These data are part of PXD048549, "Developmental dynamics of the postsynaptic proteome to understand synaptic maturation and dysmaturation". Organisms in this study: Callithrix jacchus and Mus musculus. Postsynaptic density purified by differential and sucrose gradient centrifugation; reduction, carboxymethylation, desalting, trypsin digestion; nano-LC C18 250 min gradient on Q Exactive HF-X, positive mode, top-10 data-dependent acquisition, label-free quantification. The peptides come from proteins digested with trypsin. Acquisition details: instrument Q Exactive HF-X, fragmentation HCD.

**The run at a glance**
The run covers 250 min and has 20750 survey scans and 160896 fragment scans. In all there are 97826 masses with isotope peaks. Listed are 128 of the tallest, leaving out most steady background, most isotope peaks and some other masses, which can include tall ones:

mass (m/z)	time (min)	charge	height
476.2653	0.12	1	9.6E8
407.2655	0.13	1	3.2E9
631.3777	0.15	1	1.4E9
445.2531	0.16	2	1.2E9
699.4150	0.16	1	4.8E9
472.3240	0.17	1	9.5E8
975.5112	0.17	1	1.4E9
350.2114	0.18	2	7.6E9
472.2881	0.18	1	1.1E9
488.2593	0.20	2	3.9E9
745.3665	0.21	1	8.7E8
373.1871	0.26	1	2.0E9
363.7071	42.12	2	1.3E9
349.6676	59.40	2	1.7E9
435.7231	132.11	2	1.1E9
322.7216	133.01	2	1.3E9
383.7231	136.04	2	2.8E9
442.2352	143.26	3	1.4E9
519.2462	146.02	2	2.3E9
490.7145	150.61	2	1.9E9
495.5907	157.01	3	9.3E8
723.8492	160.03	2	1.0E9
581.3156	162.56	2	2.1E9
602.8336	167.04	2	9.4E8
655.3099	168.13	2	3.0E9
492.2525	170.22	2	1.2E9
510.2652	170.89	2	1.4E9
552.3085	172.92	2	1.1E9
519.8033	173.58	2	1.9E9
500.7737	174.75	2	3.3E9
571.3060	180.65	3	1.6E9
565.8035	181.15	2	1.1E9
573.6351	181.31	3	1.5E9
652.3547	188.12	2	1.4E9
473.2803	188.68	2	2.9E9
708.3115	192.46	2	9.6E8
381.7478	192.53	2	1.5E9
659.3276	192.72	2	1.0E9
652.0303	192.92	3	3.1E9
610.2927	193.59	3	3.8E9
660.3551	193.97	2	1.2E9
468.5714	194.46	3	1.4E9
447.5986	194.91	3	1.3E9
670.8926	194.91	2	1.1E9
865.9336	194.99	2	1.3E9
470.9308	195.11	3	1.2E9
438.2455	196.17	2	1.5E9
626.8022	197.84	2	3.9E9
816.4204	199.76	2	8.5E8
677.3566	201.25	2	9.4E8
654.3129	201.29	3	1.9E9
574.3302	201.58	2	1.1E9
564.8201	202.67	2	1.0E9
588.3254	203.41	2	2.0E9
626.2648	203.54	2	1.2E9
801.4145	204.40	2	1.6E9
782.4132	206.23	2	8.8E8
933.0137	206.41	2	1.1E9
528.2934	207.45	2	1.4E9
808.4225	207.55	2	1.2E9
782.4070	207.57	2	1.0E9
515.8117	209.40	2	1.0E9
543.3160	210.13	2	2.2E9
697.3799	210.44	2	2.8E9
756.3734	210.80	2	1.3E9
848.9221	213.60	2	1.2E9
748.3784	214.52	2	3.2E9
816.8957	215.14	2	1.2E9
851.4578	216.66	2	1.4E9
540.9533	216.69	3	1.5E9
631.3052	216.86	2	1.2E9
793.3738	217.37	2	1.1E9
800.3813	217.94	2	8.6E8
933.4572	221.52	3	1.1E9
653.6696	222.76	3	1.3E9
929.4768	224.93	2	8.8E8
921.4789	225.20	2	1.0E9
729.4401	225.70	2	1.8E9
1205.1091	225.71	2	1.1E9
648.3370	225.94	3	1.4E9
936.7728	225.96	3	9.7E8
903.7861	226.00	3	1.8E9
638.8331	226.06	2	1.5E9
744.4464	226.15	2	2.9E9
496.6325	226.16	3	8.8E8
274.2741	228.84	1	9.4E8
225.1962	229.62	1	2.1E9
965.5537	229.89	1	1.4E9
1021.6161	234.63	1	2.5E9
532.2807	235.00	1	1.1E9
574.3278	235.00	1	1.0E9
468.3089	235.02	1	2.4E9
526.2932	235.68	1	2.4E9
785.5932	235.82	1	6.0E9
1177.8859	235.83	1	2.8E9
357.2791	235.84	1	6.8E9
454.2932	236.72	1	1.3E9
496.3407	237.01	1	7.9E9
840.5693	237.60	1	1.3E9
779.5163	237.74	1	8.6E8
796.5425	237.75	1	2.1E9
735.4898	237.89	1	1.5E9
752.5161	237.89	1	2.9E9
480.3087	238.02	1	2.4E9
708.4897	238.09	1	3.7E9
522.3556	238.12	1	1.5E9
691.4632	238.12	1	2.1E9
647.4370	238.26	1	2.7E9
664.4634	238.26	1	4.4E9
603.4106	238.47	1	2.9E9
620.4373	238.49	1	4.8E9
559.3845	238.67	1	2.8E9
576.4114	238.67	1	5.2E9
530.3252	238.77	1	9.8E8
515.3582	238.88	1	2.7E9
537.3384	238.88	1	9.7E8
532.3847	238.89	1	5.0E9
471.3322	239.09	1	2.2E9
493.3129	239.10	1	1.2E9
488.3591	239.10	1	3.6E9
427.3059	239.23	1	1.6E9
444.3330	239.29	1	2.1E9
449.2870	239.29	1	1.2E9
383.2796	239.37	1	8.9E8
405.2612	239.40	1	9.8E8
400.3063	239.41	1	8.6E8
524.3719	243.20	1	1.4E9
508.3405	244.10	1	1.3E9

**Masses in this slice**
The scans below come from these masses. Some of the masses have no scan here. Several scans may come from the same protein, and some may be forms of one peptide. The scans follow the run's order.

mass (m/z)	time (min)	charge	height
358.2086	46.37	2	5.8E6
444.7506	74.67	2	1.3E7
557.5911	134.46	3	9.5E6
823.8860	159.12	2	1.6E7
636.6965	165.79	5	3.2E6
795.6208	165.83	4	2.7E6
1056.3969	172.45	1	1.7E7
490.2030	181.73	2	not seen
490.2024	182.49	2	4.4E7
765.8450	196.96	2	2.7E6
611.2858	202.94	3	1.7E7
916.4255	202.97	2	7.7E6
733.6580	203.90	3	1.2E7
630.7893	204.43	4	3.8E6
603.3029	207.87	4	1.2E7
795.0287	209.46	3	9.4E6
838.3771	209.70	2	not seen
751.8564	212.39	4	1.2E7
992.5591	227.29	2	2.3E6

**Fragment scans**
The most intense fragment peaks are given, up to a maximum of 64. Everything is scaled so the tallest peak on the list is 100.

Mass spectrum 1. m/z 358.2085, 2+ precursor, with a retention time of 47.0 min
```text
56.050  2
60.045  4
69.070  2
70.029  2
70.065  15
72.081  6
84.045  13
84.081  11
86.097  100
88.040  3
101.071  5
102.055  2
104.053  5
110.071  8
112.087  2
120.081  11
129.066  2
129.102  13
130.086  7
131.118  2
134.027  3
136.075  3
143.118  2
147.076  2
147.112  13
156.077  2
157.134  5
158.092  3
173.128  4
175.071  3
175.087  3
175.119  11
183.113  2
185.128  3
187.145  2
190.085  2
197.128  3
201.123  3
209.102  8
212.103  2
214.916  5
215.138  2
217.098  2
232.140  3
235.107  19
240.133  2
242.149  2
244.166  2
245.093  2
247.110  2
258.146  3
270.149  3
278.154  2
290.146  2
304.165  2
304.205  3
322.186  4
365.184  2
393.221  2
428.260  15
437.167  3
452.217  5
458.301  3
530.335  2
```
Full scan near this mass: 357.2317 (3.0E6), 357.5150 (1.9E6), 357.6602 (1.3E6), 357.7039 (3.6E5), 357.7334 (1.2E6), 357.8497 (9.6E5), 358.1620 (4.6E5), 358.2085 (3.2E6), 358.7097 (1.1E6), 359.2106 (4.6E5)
Ion assignments: nothing assigned
Call: unknown

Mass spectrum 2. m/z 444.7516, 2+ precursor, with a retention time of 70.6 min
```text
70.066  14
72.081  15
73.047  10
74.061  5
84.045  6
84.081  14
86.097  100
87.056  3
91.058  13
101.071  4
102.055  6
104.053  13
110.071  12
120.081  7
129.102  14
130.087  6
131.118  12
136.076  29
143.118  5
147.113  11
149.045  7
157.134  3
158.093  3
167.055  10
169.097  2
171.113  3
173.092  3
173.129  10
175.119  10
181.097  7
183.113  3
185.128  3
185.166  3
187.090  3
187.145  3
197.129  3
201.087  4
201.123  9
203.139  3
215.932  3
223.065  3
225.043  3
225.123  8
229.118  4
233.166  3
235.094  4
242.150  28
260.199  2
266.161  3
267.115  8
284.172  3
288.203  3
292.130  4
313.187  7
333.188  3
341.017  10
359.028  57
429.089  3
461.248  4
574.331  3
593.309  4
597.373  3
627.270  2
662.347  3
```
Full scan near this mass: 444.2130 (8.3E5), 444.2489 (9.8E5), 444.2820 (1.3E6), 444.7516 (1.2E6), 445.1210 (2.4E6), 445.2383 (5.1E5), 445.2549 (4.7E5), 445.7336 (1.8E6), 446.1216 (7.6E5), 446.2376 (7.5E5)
Ion assignments: nothing assigned
Call: none found

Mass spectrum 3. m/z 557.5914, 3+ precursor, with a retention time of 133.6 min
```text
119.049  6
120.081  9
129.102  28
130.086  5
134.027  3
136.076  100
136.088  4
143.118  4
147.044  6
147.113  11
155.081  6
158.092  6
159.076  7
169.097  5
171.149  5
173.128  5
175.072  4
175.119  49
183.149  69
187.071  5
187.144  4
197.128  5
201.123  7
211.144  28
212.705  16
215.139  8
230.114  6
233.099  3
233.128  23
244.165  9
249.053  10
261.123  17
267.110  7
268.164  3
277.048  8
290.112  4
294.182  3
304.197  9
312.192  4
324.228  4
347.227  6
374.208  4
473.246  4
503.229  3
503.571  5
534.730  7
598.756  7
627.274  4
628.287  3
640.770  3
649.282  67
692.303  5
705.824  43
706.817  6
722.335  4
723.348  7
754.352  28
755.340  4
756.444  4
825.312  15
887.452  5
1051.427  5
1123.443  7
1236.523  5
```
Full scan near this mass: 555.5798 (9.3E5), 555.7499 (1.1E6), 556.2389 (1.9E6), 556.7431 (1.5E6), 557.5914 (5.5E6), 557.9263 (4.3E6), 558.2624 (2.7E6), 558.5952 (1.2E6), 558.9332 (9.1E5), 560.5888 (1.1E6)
Ion assignments:
mz,ion
136.08,imm(Y)
183.15,int. PI-CO
649.28,y11++
175.12,y1
705.82,y12++
754.35,y13++
211.14,int. PI
233.13,a2
261.12,b2
825.31,y7
215.14,int. IT
534.73,y9++
598.76,y10++
155.08,int. PG
230.11,int. TQ
158.09,y1-NH3
197.13,int. IT-H2O
1051.43,y9-NH3
187.14,int. IT-CO
312.19,int. PIT
473.25,int. TQSR
374.21,b3
294.18,int. PIT-H2O
640.77,y11-NH3++
Call: YPITQSRPGC(+58.01)YGDR [99%]
Protein: Neurocan core protein (NCAN, U3CBU7)

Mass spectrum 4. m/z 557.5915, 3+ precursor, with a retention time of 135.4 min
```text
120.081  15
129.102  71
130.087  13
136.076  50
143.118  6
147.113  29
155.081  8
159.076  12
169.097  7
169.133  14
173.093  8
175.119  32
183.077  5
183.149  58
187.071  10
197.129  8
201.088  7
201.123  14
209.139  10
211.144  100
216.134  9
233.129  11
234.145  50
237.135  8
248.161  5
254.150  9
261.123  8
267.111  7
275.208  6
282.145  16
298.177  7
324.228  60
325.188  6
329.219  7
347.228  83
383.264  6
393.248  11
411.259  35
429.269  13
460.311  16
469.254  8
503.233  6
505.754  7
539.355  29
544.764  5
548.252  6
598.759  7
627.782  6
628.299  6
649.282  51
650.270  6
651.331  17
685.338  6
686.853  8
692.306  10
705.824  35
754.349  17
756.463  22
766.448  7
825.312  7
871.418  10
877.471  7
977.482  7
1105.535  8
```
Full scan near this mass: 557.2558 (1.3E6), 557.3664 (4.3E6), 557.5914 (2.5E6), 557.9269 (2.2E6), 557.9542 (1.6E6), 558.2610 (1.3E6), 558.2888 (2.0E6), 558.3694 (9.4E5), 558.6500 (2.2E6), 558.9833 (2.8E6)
The same precursor as scan 3, but 2 min later. Shared peaks include that scan's b2, y1, y7, y10++, y11++, y12++ and y13++.
Ion assignments:
mz,ion
649.28,y11++
136.08,imm(Y)
705.82,y12++
175.12,y1
754.35,y13++
233.13,a2
261.12,b2
825.31,y7
598.76,y10++
503.23,y13+++
Call: YPITQSRPGC(+58.01)YGDR [90%]
Protein: Neurocan core protein (NCAN, U3CBU7)

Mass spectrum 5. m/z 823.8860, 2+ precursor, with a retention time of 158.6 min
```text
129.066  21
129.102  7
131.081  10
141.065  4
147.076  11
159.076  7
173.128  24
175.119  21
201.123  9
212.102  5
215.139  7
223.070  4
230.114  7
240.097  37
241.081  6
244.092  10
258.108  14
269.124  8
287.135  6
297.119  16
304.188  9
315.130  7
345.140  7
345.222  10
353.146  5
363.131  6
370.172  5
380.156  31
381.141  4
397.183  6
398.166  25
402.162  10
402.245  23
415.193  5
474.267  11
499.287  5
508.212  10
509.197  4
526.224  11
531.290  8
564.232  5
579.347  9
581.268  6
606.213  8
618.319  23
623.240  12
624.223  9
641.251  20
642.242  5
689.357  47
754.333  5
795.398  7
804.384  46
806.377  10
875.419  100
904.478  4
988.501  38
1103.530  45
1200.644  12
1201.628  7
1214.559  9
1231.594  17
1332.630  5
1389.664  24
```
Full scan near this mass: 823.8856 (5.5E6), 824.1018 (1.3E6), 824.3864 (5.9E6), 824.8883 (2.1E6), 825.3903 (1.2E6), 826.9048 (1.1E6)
Ion assignments:
mz,ion
875.42,y9
689.36,y7
804.38,y8
1103.53,y11
988.50,y10
240.10,b2-H2O
398.17,b4-H2O
1389.66,y14
618.32,y6
402.25,y4
175.12,y1
641.25,b6-H2O
1231.59,y12
297.12,b3-H2O
258.11,b2
526.22,b5-H2O
402.16,int. GTQD
244.09,int. QD
345.22,y3
131.08,int. GT-CO
1214.56,y12-NH3
531.29,y5
315.13,b3
345.14,int. TQD
159.08,int. GT
230.11,a2
241.08,b2-NH3
287.14,a3
415.19,int. QGTQ
754.33,b7-H2O
1332.63,y13
642.24,b6-NH3
141.07,int. GT-H2O
Call: EQGTQDIADASEGGLR [99%]
Protein: Neurocan core protein (NCAN, U3CBU7)

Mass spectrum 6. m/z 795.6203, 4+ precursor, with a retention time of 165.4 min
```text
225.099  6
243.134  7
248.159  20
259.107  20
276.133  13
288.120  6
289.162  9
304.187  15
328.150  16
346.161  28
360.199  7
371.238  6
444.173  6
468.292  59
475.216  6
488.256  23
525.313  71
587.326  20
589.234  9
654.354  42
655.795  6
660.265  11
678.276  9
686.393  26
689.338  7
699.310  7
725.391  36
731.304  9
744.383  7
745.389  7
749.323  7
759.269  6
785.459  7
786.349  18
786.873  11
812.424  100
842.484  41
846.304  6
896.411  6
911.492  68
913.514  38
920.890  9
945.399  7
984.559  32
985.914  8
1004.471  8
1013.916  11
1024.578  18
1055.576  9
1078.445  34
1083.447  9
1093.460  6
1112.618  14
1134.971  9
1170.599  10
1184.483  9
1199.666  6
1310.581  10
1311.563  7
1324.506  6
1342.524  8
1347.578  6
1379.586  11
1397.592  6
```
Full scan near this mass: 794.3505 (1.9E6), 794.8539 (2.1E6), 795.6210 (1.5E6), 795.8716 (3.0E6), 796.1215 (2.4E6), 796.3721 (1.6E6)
Ion assignments:
mz,ion
812.42,y8
525.31,y5
911.49,y9
468.29,y4
654.35,y6
725.39,y7
1078.45,b21++
346.16,b3
1024.58,y10
328.15,b3-H2O
1013.92,b20++
1379.59,b13-H2O
1310.58,b12
920.89,b18++
699.31,b13++
243.13,int. LE
444.17,int. PSSGD
1347.58,b27-H2O++
655.80,b12++
896.41,b8
371.24,y3
288.12,int. SAE
Call: AHHPTSQHGDLESPSSGDEGEIVSAEGPPVR [90%]
Protein: Neurocan core protein (NCAN, U3CBU7)

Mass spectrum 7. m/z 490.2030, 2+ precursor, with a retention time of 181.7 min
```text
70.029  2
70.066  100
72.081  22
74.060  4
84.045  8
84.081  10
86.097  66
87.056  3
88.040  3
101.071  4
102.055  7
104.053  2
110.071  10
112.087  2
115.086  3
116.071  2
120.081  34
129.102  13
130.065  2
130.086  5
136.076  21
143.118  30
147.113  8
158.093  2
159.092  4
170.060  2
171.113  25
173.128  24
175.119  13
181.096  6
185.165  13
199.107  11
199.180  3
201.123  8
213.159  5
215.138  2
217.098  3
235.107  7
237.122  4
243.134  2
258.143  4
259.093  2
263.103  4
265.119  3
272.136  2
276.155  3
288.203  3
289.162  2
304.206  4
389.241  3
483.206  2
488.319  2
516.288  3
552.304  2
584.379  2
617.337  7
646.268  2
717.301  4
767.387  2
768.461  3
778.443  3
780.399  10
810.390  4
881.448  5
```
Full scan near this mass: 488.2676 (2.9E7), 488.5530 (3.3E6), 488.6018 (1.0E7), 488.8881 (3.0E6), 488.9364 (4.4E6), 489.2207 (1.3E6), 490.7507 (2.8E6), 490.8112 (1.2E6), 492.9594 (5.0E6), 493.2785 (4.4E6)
Ion assignments:
mz,ion
120.08,imm(F)
136.08,imm(Y)
175.12,y1
235.11,a2
717.30,y5
263.10,b2
88.04,imm(D)
158.09,y1-NH3
483.21,y3
112.09,imm(R-NH3)
646.27,y4
Call: FDAYC(+58.01)FR [95%]
Protein: Neurocan core protein (NCAN, U3CBU7)

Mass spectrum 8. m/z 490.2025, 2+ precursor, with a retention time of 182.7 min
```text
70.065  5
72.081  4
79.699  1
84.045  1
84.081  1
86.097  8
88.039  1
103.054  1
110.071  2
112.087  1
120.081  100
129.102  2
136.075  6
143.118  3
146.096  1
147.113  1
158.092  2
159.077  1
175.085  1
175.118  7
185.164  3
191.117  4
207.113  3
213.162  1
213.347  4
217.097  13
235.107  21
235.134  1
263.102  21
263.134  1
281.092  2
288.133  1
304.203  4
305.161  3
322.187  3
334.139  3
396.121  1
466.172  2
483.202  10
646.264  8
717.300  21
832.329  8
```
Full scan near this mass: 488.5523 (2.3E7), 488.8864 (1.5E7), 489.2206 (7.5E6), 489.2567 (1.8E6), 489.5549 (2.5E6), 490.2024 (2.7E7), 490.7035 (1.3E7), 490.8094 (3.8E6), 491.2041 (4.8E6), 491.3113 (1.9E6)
Same precursor as scan 7. Recurring here: that scan's b2, y1, y3, y4 and y5.
Ion assignments:
mz,ion
120.08,imm(F)
235.11,a2
263.10,b2
717.30,y5
483.20,y3
646.26,y4
832.33,y6
175.12,y1
136.08,imm(Y)
334.14,b3
322.19,y2
305.16,y2-NH3
466.17,y3-NH3
158.09,y1-NH3
112.09,imm(R-NH3)
88.04,imm(D)
396.12,int. AYC(+58.01)
Call: FDAYC(+58.01)FR [99%]
Protein: Neurocan core protein (NCAN, U3CBU7)

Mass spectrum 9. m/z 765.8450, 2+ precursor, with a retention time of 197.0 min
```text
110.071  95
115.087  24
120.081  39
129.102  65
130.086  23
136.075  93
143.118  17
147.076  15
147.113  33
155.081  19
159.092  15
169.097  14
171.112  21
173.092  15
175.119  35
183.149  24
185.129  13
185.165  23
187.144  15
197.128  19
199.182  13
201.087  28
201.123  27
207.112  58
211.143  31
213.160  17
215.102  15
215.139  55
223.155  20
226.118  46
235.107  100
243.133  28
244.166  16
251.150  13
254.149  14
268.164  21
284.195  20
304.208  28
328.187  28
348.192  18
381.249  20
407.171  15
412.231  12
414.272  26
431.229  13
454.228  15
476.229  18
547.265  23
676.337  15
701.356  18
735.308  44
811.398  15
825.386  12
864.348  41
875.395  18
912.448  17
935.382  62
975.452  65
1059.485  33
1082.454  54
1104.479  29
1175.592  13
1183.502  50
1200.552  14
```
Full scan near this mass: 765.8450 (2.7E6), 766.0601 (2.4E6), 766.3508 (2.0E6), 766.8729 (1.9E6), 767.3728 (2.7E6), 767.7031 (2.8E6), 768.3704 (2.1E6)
Ion assignments:
mz,ion
235.11,b2
136.08,imm(Y)
935.38,y8
207.11,a2
1082.45,y9
1183.50,y10
735.31,y6
864.35,y7
120.08,imm(F)
175.12,y1
348.19,b3
407.17,y3
431.23,b4-H2O
Call: YALTFAEAQEAC(+58.01)R [99%]
Protein: Neurocan core protein (NCAN, U3CBU7)

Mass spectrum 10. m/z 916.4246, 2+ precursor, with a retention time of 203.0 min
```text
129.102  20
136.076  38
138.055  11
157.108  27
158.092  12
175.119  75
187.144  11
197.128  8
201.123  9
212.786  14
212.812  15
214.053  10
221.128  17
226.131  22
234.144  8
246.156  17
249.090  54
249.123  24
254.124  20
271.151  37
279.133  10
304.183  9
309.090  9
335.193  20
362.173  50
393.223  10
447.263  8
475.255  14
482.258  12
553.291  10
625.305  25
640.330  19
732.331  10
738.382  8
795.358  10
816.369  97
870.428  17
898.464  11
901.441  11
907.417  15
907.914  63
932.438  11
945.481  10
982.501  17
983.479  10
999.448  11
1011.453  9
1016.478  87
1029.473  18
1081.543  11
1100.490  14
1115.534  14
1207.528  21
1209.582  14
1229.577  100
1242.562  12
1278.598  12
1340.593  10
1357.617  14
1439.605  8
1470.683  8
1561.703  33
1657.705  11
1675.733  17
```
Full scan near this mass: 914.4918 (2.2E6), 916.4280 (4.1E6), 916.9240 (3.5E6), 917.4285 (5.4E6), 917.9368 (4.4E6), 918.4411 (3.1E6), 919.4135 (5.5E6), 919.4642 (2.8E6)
Ion assignments:
mz,ion
816.37,y6
1016.48,b8
175.12,y1
907.91,p-NH3++
136.08,imm(Y)
271.15,b2
1561.70,y12
157.11,y1-H2O
625.31,b5
1207.53,y9
254.12,b2-NH3
1675.73,y13
246.16,y2
907.42,p-H2O++
1115.53,b9
1278.60,b10
158.09,y1-NH3
999.45,b8-NH3
901.44,b7
1657.71,b13
393.22,y3
309.09,int. C(+58.01)F
738.38,b6
1439.61,b11
Call: RNPQELYDVYC(+58.01)FAR [99%]
Protein: Neurocan core protein (NCAN, U3CBU7)

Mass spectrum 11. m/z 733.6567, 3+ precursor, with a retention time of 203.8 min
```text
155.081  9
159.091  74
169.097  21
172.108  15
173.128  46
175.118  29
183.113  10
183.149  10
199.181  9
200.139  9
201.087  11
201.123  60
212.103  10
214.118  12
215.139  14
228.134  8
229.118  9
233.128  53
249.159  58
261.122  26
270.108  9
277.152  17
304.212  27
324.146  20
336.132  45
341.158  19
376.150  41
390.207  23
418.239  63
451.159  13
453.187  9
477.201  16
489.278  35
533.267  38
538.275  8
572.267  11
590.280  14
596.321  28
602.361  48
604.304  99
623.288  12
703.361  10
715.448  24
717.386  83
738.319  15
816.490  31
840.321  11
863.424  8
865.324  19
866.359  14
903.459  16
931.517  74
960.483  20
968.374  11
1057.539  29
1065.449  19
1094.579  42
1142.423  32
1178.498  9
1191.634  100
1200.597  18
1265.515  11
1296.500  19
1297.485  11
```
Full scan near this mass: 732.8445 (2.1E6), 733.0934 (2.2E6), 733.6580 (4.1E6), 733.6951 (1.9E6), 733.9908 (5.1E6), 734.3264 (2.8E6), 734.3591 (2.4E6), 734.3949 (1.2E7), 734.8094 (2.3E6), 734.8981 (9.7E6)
Ion assignments:
mz,ion
604.30,y6
717.39,y7
159.09,imm(W)
418.24,y4
533.27,y5
1142.42,b9
1057.54,y10
175.12,y1
324.15,b2
960.48,y9
1296.50,b11
341.16,int. PGW
903.46,y8
738.32,b6
172.11,y3-H2O++
623.29,b5
453.19,b3
270.11,int. DPG
Call: WHEGLDQC(+58.01)DPGWLADGSVR [99%]
Protein: Neurocan core protein (NCAN, U3CBU7)

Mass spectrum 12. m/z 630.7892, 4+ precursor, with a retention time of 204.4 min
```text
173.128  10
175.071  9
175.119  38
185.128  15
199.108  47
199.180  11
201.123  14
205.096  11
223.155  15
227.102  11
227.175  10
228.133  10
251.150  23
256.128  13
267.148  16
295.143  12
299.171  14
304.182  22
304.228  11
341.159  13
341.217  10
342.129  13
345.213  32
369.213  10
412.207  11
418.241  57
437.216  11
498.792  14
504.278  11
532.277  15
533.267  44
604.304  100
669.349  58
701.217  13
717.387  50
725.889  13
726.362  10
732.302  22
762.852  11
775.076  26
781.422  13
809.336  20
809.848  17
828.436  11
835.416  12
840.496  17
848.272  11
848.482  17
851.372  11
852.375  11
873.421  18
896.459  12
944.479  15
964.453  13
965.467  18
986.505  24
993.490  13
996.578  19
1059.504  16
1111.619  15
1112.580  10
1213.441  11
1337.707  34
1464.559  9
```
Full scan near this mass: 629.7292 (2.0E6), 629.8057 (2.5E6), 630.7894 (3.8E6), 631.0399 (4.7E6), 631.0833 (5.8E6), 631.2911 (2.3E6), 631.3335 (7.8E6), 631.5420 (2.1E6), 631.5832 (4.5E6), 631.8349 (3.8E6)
Relative to scan 11, this peptide measures about 321.18 Da heavier. Shared peaks include scan 11's y1, y4, y5, y6 and y7. Moved by the same mass: that scan's b5 to 944.48 (b8 here), b6 to 1059.50 (b9 here).
Ion assignments:
mz,ion
604.30,y6
418.24,y4
717.39,y7
533.27,y5
175.12,y1
251.15,b2
732.30,b12++
809.34,b14++
1059.50,b9
223.16,a2
944.48,b8
341.16,int. PGW
437.22,int. HEGL
Call: HLAWHEGLDQC(+58.01)DPGWLADGSVR [90%]
Protein: Neurocan core protein (NCAN, U3CBU7)

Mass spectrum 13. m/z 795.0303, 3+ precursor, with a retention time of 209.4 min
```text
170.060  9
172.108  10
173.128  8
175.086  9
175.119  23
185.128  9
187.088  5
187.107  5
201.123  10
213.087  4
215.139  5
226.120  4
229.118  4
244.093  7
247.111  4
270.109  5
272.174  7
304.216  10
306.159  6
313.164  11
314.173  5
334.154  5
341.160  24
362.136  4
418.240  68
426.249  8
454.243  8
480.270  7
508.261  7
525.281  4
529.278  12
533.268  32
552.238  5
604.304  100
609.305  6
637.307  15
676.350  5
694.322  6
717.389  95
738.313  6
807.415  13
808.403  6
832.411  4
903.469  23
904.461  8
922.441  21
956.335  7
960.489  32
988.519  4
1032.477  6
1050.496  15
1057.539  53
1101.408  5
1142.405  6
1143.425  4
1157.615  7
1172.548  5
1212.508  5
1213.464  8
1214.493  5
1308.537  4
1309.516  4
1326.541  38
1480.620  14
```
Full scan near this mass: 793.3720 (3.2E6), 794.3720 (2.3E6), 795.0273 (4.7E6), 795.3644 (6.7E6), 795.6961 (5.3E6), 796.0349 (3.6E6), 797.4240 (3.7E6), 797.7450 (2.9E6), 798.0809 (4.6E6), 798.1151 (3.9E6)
Compared with scan 12, this peptide measures about 137.06 Da lighter. Recurring here: scan 12's y1, y4, y5, y6 and y7. Shifted by that mass: that scan's b8 to 807.42 (b7 here), b9 to 922.44 (b8 here).
Ion assignments:
mz,ion
604.30,y6
717.39,y7
418.24,y4
1057.54,y10
1326.54,b11
960.49,y9
533.27,y5
341.16,int. PGW
175.12,y1
903.47,y8
922.44,b8
637.31,b5
1050.50,b9
1480.62,b13
807.42,b7
529.28,y10++
201.12,int. LD-CO
172.11,y3-H2O++
185.13,b2
454.24,int. PGWL
244.09,int. DQ
508.26,b4
480.27,a4
270.11,int. DPG
187.11,int. SV
213.09,int. DP
525.28,int. PGWLA
1308.54,b11-H2O
1309.52,b11-NH3
229.12,int. LD
Call: LAWHEGLDQC(+58.01)DPGWLADGSVR [99%]
Protein: Neurocan core protein (NCAN, U3CBU7)

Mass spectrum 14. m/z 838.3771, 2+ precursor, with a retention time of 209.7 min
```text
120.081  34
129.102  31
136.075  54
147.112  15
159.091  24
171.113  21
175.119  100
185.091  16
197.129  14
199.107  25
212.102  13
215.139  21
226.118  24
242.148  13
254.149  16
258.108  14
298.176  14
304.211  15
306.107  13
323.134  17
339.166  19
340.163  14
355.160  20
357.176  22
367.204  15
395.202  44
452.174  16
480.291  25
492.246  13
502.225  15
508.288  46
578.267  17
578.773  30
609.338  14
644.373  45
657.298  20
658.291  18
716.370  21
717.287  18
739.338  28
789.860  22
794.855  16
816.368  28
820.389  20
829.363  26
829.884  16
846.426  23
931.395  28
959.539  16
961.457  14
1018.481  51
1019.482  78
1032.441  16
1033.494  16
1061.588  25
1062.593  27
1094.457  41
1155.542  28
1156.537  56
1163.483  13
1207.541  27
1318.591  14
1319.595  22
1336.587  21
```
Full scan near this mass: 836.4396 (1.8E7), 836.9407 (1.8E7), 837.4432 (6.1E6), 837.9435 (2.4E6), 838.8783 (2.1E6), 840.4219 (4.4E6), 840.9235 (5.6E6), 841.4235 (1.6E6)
Relative to scan 10, the neutral mass is about 156.10 Da lighter. Shared peaks include scan 10's y1, y6 and y9.
Ion assignments:
mz,ion
175.12,y1
136.08,imm(Y)
1094.46,y8
120.08,imm(F)
931.40,y7
816.37,y6
1207.54,y9
829.36,p-H2O++
1336.59,y10
355.16,int. PQE
323.13,b3-NH3
452.17,b4-NH3
340.16,b3
212.10,b2
Call: NPQELYDVYC(+58.01)FAR [99%]
Protein: Neurocan core protein (NCAN, U3CBU7)

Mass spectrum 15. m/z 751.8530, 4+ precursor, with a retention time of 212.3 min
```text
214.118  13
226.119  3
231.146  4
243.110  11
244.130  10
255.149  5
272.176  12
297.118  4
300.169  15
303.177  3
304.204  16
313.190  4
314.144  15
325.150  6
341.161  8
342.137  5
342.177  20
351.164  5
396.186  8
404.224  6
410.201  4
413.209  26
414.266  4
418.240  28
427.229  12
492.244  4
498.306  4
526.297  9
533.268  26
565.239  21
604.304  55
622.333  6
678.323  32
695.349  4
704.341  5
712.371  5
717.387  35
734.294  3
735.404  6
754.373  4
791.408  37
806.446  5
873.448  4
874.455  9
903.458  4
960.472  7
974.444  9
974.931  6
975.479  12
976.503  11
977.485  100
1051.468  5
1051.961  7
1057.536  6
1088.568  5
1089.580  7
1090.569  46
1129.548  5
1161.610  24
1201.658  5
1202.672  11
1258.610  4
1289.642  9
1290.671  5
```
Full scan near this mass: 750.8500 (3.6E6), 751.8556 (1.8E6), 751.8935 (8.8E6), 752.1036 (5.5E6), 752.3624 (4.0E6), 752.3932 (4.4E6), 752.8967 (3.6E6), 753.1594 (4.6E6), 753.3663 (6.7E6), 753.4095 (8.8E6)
Against scan 12, the neutral mass is about 484.26 Da heavier. The peaks in common include that scan's y4, y5, y6 and y7. Moved by the same mass, divided by the ion's charge: scan 12's b2 to 735.40 (b7 here), b12++ to 974.44 (b17++ here), b14++ to 1051.47 (b19++ here).
Ion assignments:
mz,ion
604.30,y6
717.39,y7
418.24,y4
533.27,y5
244.13,b3
974.44,b17++
341.16,int. PGW
1051.96,b19++ iso1
960.47,y9
622.33,b6
735.40,b7
1057.54,y10
806.45,b8
1051.47,b19++
1258.61,b11
903.46,y8
226.12,b3-H2O
Call: SVGQLHLAWHEGLDQC(+58.01)DPGWLADGSVR [90%]
Protein: Neurocan core protein (NCAN, U3CBU7)

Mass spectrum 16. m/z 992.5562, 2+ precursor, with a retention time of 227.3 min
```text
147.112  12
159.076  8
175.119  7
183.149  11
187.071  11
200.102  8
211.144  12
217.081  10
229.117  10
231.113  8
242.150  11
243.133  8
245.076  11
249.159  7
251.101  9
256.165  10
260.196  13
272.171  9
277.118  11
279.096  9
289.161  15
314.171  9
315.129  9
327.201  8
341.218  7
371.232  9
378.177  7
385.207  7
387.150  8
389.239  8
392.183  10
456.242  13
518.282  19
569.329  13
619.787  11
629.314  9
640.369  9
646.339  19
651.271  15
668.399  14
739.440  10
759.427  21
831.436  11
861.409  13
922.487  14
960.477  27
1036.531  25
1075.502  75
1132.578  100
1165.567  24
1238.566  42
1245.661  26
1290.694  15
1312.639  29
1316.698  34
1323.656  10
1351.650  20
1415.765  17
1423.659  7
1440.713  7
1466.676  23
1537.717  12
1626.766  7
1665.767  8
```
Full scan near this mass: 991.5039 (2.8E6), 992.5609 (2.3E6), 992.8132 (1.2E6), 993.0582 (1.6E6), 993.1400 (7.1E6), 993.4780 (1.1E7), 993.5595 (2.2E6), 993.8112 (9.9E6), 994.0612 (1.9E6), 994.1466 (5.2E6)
Ion assignments:
mz,ion
1132.58,y9
1316.70,y11
1245.66,y10
1415.77,y12
668.40,b7
569.33,b6
456.24,b5
739.44,b8
256.17,b3
272.17,y2
314.17,int. LAE
327.20,b4
175.12,y1
385.21,int. ALAE
Call: AALAELVALPC(+58.01)LFTLQPR [99%]
Protein: Neurocan core protein (NCAN, U3CBU7)

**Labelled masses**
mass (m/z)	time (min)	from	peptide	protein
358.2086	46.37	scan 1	unknown	-
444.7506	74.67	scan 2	unknown	-
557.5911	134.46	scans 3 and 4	YPITQSRPGC(+58.01)YGDR	NCAN
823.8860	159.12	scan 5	EQGTQDIADASEGGLR	NCAN
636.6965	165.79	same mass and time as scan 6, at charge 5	AHHPTSQHGDLESPSSGDEGEIVSAEGPPVR	NCAN
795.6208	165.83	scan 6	AHHPTSQHGDLESPSSGDEGEIVSAEGPPVR	NCAN
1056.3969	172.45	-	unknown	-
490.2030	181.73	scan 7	FDAYC(+58.01)FR	NCAN
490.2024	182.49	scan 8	FDAYC(+58.01)FR	NCAN
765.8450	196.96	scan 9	YALTFAEAQEAC(+58.01)R	NCAN
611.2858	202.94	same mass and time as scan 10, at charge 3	RNPQELYDVYC(+58.01)FAR	NCAN
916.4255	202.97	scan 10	RNPQELYDVYC(+58.01)FAR	NCAN
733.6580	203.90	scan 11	WHEGLDQC(+58.01)DPGWLADGSVR	NCAN
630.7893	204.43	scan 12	HLAWHEGLDQC(+58.01)DPGWLADGSVR	NCAN
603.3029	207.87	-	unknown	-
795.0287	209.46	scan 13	LAWHEGLDQC(+58.01)DPGWLADGSVR	NCAN
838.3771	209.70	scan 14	NPQELYDVYC(+58.01)FAR	NCAN
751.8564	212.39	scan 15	SVGQLHLAWHEGLDQC(+58.01)DPGWLADGSVR	NCAN
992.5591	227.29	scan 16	AALAELVALPC(+58.01)LFTLQPR	NCAN

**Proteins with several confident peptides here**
- Scans 3, 4, 5, 6, 7, 8, 9, 10, 11, 12, 13, 14, 15 and 16: 12 peptides of Neurocan core protein (NCAN, U3CBU7). These scans cover residues 23-38, 49-66, 171-183, 218-231, 243-256, 289-315 and 351-388 of its 1322 residues.